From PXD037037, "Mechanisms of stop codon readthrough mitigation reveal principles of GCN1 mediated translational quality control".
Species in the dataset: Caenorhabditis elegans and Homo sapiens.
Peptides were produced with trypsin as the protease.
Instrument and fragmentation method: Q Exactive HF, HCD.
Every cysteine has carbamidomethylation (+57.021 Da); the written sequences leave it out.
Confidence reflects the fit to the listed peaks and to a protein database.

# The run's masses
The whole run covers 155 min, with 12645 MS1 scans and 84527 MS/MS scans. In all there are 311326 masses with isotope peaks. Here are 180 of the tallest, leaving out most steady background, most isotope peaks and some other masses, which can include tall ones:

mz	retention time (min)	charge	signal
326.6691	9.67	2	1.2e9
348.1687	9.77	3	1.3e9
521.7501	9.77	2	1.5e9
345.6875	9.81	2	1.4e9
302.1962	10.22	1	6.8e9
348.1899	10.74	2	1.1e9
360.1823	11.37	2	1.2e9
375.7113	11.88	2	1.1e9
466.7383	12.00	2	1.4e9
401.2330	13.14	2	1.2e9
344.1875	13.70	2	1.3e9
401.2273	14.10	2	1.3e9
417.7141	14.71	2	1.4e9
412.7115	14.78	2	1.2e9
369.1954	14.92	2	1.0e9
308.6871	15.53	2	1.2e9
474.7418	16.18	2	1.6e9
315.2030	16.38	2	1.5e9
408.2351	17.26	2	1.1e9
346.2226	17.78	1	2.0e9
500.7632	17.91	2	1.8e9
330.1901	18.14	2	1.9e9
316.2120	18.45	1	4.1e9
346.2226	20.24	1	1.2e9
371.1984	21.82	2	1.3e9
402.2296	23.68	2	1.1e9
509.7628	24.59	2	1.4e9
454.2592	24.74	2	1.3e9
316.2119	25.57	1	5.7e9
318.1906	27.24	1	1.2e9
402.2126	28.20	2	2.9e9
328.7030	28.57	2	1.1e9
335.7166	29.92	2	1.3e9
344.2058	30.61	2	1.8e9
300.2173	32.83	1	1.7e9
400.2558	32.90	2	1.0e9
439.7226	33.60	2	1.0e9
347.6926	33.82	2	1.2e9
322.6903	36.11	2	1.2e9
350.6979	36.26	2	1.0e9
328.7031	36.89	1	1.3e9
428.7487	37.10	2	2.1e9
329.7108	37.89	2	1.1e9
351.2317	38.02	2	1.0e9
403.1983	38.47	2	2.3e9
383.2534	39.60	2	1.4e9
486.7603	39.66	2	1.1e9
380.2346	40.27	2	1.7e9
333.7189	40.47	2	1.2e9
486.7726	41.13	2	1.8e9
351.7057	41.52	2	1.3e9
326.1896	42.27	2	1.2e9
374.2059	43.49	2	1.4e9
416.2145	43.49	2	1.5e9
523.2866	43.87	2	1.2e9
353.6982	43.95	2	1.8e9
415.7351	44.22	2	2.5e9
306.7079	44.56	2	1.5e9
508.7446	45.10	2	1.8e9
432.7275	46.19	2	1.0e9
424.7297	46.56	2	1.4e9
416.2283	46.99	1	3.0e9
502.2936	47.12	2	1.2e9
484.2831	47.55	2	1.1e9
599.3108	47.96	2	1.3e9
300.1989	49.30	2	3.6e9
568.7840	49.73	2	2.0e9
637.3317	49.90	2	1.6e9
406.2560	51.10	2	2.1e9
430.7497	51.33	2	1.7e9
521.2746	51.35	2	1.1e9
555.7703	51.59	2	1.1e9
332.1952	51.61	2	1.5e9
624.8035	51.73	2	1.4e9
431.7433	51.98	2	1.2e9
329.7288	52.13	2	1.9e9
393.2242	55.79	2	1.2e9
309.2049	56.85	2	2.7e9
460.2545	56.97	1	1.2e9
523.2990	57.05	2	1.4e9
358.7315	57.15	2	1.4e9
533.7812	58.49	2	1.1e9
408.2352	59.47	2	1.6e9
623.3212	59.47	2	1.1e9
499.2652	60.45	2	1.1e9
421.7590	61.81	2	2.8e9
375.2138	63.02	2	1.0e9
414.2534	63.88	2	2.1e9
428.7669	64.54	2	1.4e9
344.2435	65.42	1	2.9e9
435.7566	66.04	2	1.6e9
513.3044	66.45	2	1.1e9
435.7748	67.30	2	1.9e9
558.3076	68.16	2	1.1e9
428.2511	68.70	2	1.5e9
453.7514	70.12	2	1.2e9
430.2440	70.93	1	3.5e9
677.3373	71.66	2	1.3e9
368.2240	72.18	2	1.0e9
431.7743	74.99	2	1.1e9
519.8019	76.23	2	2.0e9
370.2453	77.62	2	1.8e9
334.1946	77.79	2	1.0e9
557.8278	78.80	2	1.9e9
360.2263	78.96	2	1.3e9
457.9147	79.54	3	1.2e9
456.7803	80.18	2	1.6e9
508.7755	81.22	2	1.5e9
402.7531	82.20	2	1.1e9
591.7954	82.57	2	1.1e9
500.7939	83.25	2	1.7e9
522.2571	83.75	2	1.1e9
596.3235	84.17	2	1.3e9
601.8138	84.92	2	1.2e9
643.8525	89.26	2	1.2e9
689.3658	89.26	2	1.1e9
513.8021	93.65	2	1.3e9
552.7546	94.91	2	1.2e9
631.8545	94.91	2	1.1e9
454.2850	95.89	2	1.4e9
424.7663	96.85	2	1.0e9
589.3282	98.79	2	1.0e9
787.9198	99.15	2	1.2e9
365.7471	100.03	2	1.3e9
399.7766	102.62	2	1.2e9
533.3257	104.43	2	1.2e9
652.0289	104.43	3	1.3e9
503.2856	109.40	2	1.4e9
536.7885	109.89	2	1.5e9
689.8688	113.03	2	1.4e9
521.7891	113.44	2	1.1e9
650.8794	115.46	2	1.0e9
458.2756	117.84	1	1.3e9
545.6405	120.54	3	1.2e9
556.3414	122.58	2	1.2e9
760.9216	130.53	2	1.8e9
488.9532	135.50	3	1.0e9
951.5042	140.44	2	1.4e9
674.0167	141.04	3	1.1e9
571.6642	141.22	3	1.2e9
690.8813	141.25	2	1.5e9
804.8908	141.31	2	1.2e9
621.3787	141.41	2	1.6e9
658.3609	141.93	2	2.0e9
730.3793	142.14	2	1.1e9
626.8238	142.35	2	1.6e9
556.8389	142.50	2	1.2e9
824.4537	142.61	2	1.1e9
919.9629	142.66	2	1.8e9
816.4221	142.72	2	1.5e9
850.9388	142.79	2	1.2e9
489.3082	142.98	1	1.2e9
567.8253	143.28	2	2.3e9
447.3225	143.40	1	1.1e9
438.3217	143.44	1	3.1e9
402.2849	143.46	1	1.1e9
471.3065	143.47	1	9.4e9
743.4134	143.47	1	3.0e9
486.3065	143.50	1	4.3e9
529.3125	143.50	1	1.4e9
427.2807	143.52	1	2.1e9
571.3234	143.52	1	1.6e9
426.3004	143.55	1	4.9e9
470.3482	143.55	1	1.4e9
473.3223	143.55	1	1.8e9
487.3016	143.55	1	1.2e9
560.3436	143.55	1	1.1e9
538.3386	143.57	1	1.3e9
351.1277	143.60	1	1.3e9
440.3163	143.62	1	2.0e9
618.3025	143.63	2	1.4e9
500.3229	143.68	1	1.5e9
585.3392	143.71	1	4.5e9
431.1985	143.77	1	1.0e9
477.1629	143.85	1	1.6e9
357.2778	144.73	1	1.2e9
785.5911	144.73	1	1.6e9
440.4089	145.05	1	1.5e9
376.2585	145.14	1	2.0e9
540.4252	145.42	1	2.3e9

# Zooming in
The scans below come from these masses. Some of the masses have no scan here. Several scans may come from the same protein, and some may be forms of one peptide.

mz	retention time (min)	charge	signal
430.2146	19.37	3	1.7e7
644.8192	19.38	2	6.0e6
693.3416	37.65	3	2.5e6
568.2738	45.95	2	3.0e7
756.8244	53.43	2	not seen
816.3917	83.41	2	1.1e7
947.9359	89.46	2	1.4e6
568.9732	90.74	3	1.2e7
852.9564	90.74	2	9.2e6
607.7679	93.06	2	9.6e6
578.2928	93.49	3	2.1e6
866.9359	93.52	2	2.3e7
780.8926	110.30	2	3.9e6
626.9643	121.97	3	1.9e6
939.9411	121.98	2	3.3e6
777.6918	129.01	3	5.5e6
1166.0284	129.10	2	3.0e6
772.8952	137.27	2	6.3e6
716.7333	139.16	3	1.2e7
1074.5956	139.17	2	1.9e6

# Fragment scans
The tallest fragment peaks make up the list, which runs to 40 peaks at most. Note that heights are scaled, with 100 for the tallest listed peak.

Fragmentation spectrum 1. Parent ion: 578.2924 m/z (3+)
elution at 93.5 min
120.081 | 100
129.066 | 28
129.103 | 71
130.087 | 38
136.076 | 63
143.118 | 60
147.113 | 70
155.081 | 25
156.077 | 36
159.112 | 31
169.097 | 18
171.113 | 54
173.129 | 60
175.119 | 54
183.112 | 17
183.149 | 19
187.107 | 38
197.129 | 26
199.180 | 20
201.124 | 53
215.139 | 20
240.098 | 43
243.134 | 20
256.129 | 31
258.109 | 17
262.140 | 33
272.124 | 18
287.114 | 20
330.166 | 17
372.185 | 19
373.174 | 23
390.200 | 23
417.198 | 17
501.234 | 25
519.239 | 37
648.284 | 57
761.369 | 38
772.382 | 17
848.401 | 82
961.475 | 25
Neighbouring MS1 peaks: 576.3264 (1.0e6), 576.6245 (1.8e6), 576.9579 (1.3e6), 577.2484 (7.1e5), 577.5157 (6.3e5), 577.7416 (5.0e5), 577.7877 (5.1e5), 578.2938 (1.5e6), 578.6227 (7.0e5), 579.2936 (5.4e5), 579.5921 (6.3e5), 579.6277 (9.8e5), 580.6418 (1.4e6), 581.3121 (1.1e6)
Proposed sequence: VSSLEQQLSLEEQDK (prob. 99%)
Annotation:
* 129.103 = y1-H2O
* 130.087 = y1-NH3
* 147.113 = y1
* 159.112 = a2
* 169.097 = b2-H2O
* 173.129 = internal SL-CO
* 183.112 = internal SL-H2O
* 187.107 = b2
* 201.124 = internal SL
* 215.139 = internal LE-CO
* 240.098 = internal EQ-H2O
* 243.134 = internal LE
* 256.129 = b3-H2O
* 258.109 = internal EQ
* 262.140 = y2
* 330.166 = internal SLE
* 372.185 = y3-H2O
* 373.174 = y3-NH3
* 390.200 = y3
* 417.198 = internal SSLE
* 501.234 = y4-H2O
* 519.239 = y4
* 648.284 = y5
* 761.369 = y6
* 772.382 = b7
* 848.401 = y7
* 961.475 = y8

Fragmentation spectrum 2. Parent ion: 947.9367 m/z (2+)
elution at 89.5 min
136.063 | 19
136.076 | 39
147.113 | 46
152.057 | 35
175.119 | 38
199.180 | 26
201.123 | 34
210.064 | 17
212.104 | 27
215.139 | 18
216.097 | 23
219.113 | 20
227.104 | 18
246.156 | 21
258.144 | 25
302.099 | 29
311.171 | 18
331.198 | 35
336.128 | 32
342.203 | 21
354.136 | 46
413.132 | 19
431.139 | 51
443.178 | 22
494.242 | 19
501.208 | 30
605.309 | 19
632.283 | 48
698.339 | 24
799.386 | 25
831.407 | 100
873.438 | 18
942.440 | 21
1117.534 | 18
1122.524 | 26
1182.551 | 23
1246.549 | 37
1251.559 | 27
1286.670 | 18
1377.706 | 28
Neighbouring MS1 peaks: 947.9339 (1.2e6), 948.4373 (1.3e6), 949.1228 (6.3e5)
Proposed sequence: SQQQLEQM[Oxidation]TADLAMER (prob. 50%); else SQQQLEQMTADLAM[Oxidation]ER (prob. 5%)
Annotation (first sequence):
* 175.119 = y1
* 216.097 = b2
* 1117.534 = y10-CH4SO

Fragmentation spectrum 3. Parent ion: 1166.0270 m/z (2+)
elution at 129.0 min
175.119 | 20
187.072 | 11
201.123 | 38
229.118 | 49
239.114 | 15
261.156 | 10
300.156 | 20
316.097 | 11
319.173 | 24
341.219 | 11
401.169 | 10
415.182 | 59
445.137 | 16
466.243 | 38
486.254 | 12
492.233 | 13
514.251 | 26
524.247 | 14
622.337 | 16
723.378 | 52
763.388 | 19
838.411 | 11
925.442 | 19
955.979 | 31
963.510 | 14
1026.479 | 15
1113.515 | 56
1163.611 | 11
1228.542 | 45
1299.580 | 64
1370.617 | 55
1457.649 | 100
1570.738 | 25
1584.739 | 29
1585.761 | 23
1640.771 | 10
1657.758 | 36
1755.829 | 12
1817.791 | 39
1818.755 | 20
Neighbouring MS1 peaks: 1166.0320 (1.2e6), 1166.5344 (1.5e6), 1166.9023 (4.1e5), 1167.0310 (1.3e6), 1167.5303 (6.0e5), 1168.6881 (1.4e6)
Proposed sequence: DIADVCSLSAADSTSDTGVFGSR (prob. 99%)
Annotation:
* 175.119 = y1
* 187.072 = internal AD
* 201.123 = a2
* 229.118 = b2
* 300.156 = b3
* 319.173 = y3
* 415.182 = b4
* 466.243 = y4
* 486.254 = a5
* 514.251 = b5
* 622.337 = y6
* 723.378 = y7
* 838.411 = y8
* 925.442 = y9
* 1026.479 = y10
* 1113.515 = y11
* 1228.542 = y12
* 1299.580 = y13
* 1370.617 = y14
* 1457.649 = y15
* 1570.738 = y16
* 1657.758 = y17
* 1817.791 = y18

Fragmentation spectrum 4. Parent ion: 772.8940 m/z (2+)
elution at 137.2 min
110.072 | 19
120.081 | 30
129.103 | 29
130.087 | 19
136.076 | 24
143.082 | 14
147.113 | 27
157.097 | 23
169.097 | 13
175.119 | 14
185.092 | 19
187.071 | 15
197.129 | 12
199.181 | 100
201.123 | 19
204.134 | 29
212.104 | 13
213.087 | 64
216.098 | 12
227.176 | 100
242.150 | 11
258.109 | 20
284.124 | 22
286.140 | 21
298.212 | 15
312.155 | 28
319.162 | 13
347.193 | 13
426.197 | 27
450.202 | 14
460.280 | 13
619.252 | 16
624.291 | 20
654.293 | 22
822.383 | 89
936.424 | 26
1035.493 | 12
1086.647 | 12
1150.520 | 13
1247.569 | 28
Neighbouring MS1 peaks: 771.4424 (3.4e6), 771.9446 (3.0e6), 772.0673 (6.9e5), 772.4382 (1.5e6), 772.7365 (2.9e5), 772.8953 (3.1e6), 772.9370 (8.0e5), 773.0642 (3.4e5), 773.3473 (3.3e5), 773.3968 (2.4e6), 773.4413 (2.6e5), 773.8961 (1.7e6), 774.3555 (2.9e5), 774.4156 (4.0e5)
Proposed sequence: LLAPDVNPAGFMDGK (prob. 99%)
Annotation:
* 120.081 = imm(F)
* 129.103 = y1-H2O
* 130.087 = y1-NH3
* 147.113 = y1
* 169.097 = internal AP
* 185.092 = internal PD-CO
* 199.181 = a2
* 204.134 = y2
* 212.104 = internal NP
* 213.087 = internal PD
* 227.176 = b2
* 284.124 = internal APD
* 298.212 = b3
* 312.155 = internal PDV
* 319.162 = y3
* 426.197 = internal PDVN
* 450.202 = y4
* 619.252 = internal PAGFMD
* 624.291 = y12++
* 654.293 = y6
* 822.383 = y8
* 936.424 = y9
* 1035.493 = y10
* 1150.520 = y11
* 1247.569 = y12

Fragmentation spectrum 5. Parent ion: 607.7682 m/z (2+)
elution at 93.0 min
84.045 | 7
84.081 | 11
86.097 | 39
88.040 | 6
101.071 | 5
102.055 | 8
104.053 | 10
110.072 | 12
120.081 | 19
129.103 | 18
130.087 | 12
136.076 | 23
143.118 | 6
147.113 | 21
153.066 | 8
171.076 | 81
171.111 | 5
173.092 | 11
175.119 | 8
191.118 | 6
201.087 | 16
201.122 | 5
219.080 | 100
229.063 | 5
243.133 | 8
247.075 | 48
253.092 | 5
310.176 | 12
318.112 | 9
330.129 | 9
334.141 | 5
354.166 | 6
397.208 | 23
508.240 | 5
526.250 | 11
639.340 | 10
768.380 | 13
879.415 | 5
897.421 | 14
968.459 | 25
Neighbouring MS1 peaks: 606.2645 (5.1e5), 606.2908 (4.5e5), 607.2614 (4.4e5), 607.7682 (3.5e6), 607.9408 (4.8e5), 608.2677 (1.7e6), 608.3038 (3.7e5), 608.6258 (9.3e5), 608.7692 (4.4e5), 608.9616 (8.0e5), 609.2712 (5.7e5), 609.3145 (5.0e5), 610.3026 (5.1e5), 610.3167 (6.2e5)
Proposed sequence: DMAEELESYK (prob. 99%)
Annotation:
* 84.045 = imm(E-H2O)
* 84.081 = imm(K-NH3)
* 86.097 = imm(L/I)
* 88.040 = a1
* 102.055 = imm(E)
* 104.053 = imm(M)
* 129.103 = y1-H2O
* 130.087 = y1-NH3
* 136.076 = imm(Y)
* 147.113 = y1
* 173.092 = internal AE-CO
* 201.087 = internal AE
* 219.080 = a2
* 229.063 = b2-H2O
* 243.133 = internal EL
* 247.075 = b2
* 310.176 = y2
* 318.112 = b3
* 330.129 = internal AEE
* 397.208 = y3
* 508.240 = y4-H2O
* 526.250 = y4
* 639.340 = y5
* 768.380 = y6
* 879.415 = y7-H2O
* 897.421 = y7
* 968.459 = y8

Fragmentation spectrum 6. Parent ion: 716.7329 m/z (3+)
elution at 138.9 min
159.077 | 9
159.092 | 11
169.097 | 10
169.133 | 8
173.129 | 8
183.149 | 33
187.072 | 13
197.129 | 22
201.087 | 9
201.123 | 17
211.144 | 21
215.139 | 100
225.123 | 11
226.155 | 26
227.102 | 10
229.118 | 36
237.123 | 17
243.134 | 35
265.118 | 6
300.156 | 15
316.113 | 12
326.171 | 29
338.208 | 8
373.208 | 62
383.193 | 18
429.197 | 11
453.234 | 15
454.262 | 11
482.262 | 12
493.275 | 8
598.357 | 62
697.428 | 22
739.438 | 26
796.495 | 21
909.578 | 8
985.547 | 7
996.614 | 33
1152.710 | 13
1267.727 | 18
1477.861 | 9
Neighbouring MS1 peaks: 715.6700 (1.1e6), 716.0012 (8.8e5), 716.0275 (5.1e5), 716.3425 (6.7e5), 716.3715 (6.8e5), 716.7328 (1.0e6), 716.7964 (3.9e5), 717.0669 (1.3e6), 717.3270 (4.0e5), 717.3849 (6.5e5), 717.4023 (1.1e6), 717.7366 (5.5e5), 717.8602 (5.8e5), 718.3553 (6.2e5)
Proposed sequence: EIIDAEPIDGVSIVVPKPEK (prob. 99%)
Annotation:
* 159.077 = internal DA-CO
* 169.133 = internal VP-CO
* 173.129 = internal SI-CO
* 183.149 = internal PI-CO
* 187.072 = internal DA
* 197.129 = internal VP
* 201.087 = internal AE
* 201.123 = internal SI
* 211.144 = internal PI
* 215.139 = a2
* 225.123 = b2-H2O
* 226.155 = internal PK
* 227.102 = internal EP
* 229.118 = internal ID
* 243.134 = b2
* 300.156 = internal IDA
* 316.113 = internal DAE
* 326.171 = internal PID
* 338.208 = b3-H2O
* 373.208 = y3
* 383.193 = internal PIDG
* 429.197 = internal IDAE
* 453.234 = b4-H2O
* 482.262 = internal PIDGV
* 598.357 = y5
* 697.428 = y6
* 739.438 = y14++
* 796.495 = y7
* 909.578 = y8
* 996.614 = y9
* 1152.710 = y11
* 1267.727 = y12
* 1477.861 = y14

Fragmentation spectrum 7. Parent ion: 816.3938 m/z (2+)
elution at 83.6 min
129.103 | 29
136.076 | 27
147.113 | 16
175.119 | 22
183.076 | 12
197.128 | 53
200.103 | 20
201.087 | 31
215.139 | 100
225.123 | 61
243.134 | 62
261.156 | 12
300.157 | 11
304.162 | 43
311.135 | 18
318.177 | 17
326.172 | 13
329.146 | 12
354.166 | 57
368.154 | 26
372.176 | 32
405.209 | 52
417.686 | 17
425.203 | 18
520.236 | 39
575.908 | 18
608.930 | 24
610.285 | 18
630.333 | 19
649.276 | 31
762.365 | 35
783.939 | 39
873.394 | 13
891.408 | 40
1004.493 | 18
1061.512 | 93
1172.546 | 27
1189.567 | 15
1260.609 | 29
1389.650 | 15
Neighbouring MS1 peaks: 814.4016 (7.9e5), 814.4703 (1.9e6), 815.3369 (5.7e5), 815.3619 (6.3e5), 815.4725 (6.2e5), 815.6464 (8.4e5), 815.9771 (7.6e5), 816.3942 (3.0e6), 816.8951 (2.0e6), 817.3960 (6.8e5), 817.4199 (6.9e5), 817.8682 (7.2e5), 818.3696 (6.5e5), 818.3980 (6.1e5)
Proposed sequence: ELEAQGLELEDSGNK (prob. 99%)
Annotation:
* 129.103 = y1-H2O
* 147.113 = y1
* 183.076 = internal EA-H2O
* 200.103 = internal AQ
* 201.087 = internal EA
* 215.139 = a2
* 225.123 = b2-H2O
* 243.134 = b2
* 261.156 = y2
* 300.157 = internal GLE
* 311.135 = internal EAQ-H2O
* 318.177 = y3
* 329.146 = internal EAQ
* 354.166 = b3-H2O
* 372.176 = b3
* 405.209 = y4
* 425.203 = b4-H2O
* 520.236 = y5
* 610.285 = b6-H2O
* 649.276 = y6
* 762.365 = y7
* 873.394 = y8-H2O
* 891.408 = y8
* 1004.493 = y9
* 1061.512 = y10
* 1172.546 = y11-NH3
* 1189.567 = y11
* 1260.609 = y12
* 1389.650 = y13

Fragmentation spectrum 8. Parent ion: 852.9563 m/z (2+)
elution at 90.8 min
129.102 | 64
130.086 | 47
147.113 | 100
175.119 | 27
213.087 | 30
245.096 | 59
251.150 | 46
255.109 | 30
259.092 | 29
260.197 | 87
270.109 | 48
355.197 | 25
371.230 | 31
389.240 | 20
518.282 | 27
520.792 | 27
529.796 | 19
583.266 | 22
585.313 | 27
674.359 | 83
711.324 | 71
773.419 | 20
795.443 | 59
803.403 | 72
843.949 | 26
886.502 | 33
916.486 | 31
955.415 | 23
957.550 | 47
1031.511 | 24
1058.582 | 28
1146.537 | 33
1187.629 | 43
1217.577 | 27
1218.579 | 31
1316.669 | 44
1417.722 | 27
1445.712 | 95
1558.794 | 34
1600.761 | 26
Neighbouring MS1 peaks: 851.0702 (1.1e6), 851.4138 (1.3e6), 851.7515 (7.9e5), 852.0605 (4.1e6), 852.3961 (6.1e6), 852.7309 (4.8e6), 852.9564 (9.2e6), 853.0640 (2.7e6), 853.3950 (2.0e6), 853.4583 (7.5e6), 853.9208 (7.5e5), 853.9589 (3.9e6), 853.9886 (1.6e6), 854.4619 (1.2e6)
Proposed sequence: DRIITSSLATEEELK (prob. 99%)
Annotation:
* 129.102 = y1-H2O
* 130.086 = y1-NH3
* 147.113 = y1
* 255.109 = b2-NH3
* 259.092 = internal EE
* 260.197 = y2
* 371.230 = y3-H2O
* 389.240 = y3
* 518.282 = y4
* 520.792 = b10-H2O++
* 529.796 = b10++
* 585.313 = b11-H2O++
* 773.419 = b7
* 795.443 = y14++
* 843.949 = prec-H2O++
* 886.502 = b8
* 1058.582 = b10
* 1187.629 = b11
* 1316.669 = b12
* 1417.722 = a13
* 1445.712 = b13
* 1558.794 = b14

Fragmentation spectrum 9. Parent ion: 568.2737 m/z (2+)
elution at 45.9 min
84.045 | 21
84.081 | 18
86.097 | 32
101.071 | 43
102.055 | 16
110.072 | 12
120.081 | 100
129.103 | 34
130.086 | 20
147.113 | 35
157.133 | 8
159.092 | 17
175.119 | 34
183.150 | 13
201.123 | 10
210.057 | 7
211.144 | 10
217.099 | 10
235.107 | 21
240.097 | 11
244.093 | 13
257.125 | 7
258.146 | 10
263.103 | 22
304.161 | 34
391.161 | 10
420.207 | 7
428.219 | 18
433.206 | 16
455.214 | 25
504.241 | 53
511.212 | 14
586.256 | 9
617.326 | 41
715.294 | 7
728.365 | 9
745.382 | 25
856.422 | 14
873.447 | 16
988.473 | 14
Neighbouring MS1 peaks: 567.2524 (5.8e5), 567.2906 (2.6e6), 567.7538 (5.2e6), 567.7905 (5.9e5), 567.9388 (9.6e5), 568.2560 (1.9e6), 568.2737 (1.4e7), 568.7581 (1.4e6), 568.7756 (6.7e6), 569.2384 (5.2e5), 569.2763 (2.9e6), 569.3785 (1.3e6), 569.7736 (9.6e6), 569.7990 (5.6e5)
Proposed sequence: FDQQLAEER (prob. 99%)
Annotation:
* 84.045 = imm(E-H2O)
* 86.097 = imm(L/I)
* 101.071 = imm(Q)
* 102.055 = imm(E)
* 120.081 = imm(F)
* 175.119 = y1
* 235.107 = a2
* 244.093 = internal DQ
* 257.125 = internal QQ
* 263.103 = b2
* 304.161 = y2
* 391.161 = b3
* 428.219 = y7-H2O++
* 433.206 = y3
* 504.241 = y4
* 617.326 = y5
* 745.382 = y6
* 856.422 = y7-NH3
* 873.447 = y7
* 988.473 = y8

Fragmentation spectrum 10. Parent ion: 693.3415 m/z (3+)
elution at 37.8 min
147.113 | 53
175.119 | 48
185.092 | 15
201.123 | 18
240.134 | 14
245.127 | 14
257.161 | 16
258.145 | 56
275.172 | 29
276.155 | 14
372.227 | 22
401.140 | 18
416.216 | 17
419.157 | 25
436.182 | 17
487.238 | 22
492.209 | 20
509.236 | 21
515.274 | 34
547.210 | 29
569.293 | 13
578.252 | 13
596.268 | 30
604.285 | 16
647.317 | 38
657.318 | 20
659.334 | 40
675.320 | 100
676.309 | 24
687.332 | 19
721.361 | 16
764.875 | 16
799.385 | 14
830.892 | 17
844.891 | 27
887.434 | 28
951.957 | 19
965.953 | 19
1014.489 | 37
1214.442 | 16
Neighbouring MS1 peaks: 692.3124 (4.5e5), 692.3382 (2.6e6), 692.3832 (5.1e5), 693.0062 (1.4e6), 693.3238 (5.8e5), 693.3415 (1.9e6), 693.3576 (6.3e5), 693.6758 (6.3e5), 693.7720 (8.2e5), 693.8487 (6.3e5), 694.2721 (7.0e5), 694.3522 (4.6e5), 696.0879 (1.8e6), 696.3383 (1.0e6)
Proposed sequence: RAAETQLREEQESCLEK via the M+1 peak (prob. 90%)
Annotation:
* 147.113 = y1
* 258.145 = y2-H2O
* 276.155 = y2
* 687.332 = prec-NH3+++
* 721.361 = b12++
* 764.875 = b13++
* 844.891 = b14++
* 951.957 = y16-H2O++
* 965.953 = b16++

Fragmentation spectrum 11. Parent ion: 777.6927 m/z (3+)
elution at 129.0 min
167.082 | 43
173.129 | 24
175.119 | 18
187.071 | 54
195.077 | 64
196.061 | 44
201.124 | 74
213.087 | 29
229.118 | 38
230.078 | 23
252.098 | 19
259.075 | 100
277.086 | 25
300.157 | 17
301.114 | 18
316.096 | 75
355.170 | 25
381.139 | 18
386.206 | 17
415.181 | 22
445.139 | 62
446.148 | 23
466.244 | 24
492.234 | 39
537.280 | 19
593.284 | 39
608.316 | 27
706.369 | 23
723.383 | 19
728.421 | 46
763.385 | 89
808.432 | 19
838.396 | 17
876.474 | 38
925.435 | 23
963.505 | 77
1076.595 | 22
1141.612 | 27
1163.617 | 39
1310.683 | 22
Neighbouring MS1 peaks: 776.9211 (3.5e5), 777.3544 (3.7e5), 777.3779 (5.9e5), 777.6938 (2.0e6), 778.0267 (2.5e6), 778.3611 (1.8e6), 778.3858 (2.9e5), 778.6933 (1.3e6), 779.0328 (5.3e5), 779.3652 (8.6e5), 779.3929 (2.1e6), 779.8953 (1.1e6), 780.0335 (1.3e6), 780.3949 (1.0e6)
Same neutral mass as scan 3, at another charge and at about the same time. Recurring here: that scan's b2, b3, b4, y1, y4, y7, y8 and y9.
Proposed sequence: DIADVCSLSAADSTSDTGVFGSR (prob. 90%)
Annotation:
* 175.119 = y1
* 201.124 = a2
* 229.118 = b2
* 300.157 = b3
* 415.181 = b4
* 466.244 = y4
* 723.383 = y7
* 838.396 = y8
* 925.435 = y9

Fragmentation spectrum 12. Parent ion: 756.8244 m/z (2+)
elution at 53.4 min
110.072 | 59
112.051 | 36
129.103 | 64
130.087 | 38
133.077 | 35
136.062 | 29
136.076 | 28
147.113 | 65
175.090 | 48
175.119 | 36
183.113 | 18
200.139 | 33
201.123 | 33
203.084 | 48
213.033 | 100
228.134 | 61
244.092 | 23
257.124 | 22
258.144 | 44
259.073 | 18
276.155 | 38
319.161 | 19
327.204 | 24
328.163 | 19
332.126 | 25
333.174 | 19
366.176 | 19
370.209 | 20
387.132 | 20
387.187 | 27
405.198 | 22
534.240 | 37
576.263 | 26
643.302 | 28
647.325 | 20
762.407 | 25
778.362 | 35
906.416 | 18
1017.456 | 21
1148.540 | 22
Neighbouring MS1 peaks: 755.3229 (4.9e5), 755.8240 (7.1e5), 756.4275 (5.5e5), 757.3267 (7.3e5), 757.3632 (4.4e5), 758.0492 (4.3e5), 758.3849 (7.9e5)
Proposed sequence: MAEM[Oxidation]QQMLEEEK (prob. 99%)
Annotation:
* 129.103 = y1-H2O
* 130.087 = y1-NH3
* 147.113 = y1
* 175.090 = a2
* 203.084 = b2
* 258.144 = y2-H2O
* 276.155 = y2
* 332.126 = b3
* 387.187 = y3-H2O
* 405.198 = y3
* 534.240 = y4
* 647.325 = y5
* 778.362 = y6
* 906.416 = y7
* 1017.456 = y8-NH3

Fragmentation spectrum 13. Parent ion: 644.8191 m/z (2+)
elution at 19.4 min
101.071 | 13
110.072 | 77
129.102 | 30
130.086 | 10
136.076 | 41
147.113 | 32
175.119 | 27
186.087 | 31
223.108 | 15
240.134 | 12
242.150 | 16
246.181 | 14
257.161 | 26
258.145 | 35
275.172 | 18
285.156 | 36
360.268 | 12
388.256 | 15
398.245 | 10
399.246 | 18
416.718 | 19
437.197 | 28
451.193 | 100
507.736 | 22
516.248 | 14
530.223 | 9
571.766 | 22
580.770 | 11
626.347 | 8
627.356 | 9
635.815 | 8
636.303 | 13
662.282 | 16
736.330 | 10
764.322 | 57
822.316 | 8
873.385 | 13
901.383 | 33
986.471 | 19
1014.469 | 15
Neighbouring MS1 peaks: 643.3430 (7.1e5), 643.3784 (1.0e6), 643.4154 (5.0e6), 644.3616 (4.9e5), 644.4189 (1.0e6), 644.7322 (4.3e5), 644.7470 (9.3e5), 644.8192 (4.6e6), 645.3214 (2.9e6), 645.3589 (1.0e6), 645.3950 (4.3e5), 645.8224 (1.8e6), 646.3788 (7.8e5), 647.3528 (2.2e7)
Proposed sequence: RDEEYAHLQK (prob. 99%)
Annotation:
* 101.071 = imm(Q)
* 110.072 = imm(H)
* 129.102 = y1-H2O
* 130.086 = y1-NH3
* 136.076 = imm(Y)
* 147.113 = y1
* 242.150 = internal LQ
* 257.161 = y2-H2O
* 258.145 = y2-NH3
* 275.172 = y2
* 388.256 = y3
* 451.193 = b7++
* 507.736 = b8++
* 530.223 = b4
* 571.766 = b9++
* 635.815 = prec-H2O++
* 636.303 = prec-NH3++
* 736.330 = a6
* 764.322 = b6
* 873.385 = a7
* 901.383 = b7
* 986.471 = a8
* 1014.469 = b8

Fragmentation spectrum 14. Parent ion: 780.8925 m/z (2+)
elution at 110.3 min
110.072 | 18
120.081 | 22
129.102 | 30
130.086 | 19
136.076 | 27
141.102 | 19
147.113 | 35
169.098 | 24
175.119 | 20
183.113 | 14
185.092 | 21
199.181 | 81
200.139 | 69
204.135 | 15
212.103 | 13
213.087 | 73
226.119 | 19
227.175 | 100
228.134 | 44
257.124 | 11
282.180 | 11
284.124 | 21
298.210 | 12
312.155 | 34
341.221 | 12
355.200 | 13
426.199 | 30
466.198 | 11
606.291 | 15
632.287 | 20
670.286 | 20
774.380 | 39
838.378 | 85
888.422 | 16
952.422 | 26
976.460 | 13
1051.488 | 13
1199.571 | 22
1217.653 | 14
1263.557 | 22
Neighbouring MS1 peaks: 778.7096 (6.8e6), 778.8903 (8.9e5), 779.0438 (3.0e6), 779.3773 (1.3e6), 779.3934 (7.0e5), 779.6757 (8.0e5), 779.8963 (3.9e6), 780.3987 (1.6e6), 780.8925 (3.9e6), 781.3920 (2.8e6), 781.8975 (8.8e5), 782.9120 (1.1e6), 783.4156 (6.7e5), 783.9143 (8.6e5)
Against scan 4, the neutral mass is about 16.00 Da heavier. Recurring here: that scan's b2, b3, y1 and y2. Shifted by that mass: scan 4's y4 to 466.198, y6 to 670.286, y8 to 838.378, y9 to 952.422, y10 to 1051.488.
Proposed sequence: LLAPDVNPAGFM[Oxidation]DGK (prob. 99%)
Annotation:
* 120.081 = imm(F)
* 129.102 = y1-H2O
* 130.086 = y1-NH3
* 141.102 = internal AP-CO
* 147.113 = y1
* 169.098 = internal AP
* 185.092 = internal PD-CO
* 199.181 = a2
* 204.135 = y2
* 212.103 = internal NP
* 213.087 = internal PD
* 226.119 = internal PAG
* 227.175 = b2
* 282.180 = internal LAP
* 284.124 = internal APD
* 298.210 = b3
* 312.155 = internal PDV
* 426.199 = internal PDVN
* 466.198 = y4
* 606.291 = y6-CH4SO
* 632.287 = y12++
* 670.286 = y6
* 774.380 = y8-CH4SO
* 838.378 = y8
* 888.422 = y9-CH4SO
* 952.422 = y9
* 1051.488 = y10
* 1199.571 = y12-CH4SO
* 1263.557 = y12

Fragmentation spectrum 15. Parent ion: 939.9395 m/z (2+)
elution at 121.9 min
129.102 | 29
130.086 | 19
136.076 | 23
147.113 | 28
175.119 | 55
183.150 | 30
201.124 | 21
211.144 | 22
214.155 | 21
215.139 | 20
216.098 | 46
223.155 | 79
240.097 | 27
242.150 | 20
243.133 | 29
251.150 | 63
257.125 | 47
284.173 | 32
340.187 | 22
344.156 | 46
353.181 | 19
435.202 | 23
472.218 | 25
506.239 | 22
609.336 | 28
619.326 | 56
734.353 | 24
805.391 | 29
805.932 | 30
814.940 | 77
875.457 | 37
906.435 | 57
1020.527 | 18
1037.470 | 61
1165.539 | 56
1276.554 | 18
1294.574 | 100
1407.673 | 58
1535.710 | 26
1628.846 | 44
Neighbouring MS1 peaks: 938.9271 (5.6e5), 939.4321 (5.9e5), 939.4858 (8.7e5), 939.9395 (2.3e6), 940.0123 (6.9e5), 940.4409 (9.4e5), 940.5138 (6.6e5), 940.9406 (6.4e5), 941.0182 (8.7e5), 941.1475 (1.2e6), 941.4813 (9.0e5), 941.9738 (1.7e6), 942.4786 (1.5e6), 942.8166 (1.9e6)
Proposed sequence: SQQQLEQMTADLAMER (prob. 99%)
Annotation:
* 175.119 = y1
* 214.155 = internal QL-CO
* 215.139 = internal LE-CO
* 216.098 = b2
* 242.150 = internal QL
* 243.133 = internal LE
* 257.125 = internal QQ
* 344.156 = b3
* 435.202 = y3
* 472.218 = b4
* 506.239 = y4
* 619.326 = y5
* 734.353 = y6
* 805.391 = y7
* 906.435 = y8
* 1037.470 = y9
* 1165.539 = y10
* 1276.554 = y11-H2O
* 1294.574 = y11
* 1407.673 = y12
* 1535.710 = y13

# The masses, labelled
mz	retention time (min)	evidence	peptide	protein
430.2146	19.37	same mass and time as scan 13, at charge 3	RDEEYAHLQK	nmy-2
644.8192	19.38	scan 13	RDEEYAHLQK	nmy-2
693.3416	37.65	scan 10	RAAETQLREEQESCLEK via the M+1 peak	nmy-2
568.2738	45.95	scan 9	FDQQLAEER	nmy-2
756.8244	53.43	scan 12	MAEM[Oxidation]QQMLEEEK	nmy-2
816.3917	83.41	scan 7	ELEAQGLELEDSGNK	nmy-2
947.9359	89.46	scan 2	SQQQLEQM[Oxidation]TADLAMER (uncertain)	nmy-2, if the peptide is right
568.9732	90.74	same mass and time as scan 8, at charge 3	DRIITSSLATEEELK	pdha-1
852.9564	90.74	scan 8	DRIITSSLATEEELK	pdha-1
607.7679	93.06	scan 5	DMAEELESYK	nmy-2
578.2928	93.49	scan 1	VSSLEQQLSLEEQDK	nmy-2
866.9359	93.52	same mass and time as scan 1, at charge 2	VSSLEQQLSLEEQDK	nmy-2
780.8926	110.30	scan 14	LLAPDVNPAGFM[Oxidation]DGK	nmy-2
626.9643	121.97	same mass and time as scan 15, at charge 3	SQQQLEQMTADLAMER	nmy-2
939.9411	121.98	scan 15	SQQQLEQMTADLAMER	nmy-2
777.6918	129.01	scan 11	DIADVCSLSAADSTSDTGVFGSR	nmy-2
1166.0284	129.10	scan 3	DIADVCSLSAADSTSDTGVFGSR	nmy-2
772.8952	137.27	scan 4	LLAPDVNPAGFMDGK	nmy-2
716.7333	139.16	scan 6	EIIDAEPIDGVSIVVPKPEK	nol-16
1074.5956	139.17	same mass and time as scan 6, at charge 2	EIIDAEPIDGVSIVVPKPEK	nol-16

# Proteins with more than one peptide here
- Scans 1, 3, 4, 5, 7, 9, 10, 11, 12, 13, 14 and 15: 10 peptides of Non-muscle myosin heavy chain II (nmy-2, Q22869). These scans cover residues 630-652, 740-754, 992-1006, 1068-1084, 1153-1162, 1182-1191, 1461-1469, 1769-1784, 1830-1844 and 1858-1869 of its 2003 residues. Scan 2 may belong here too.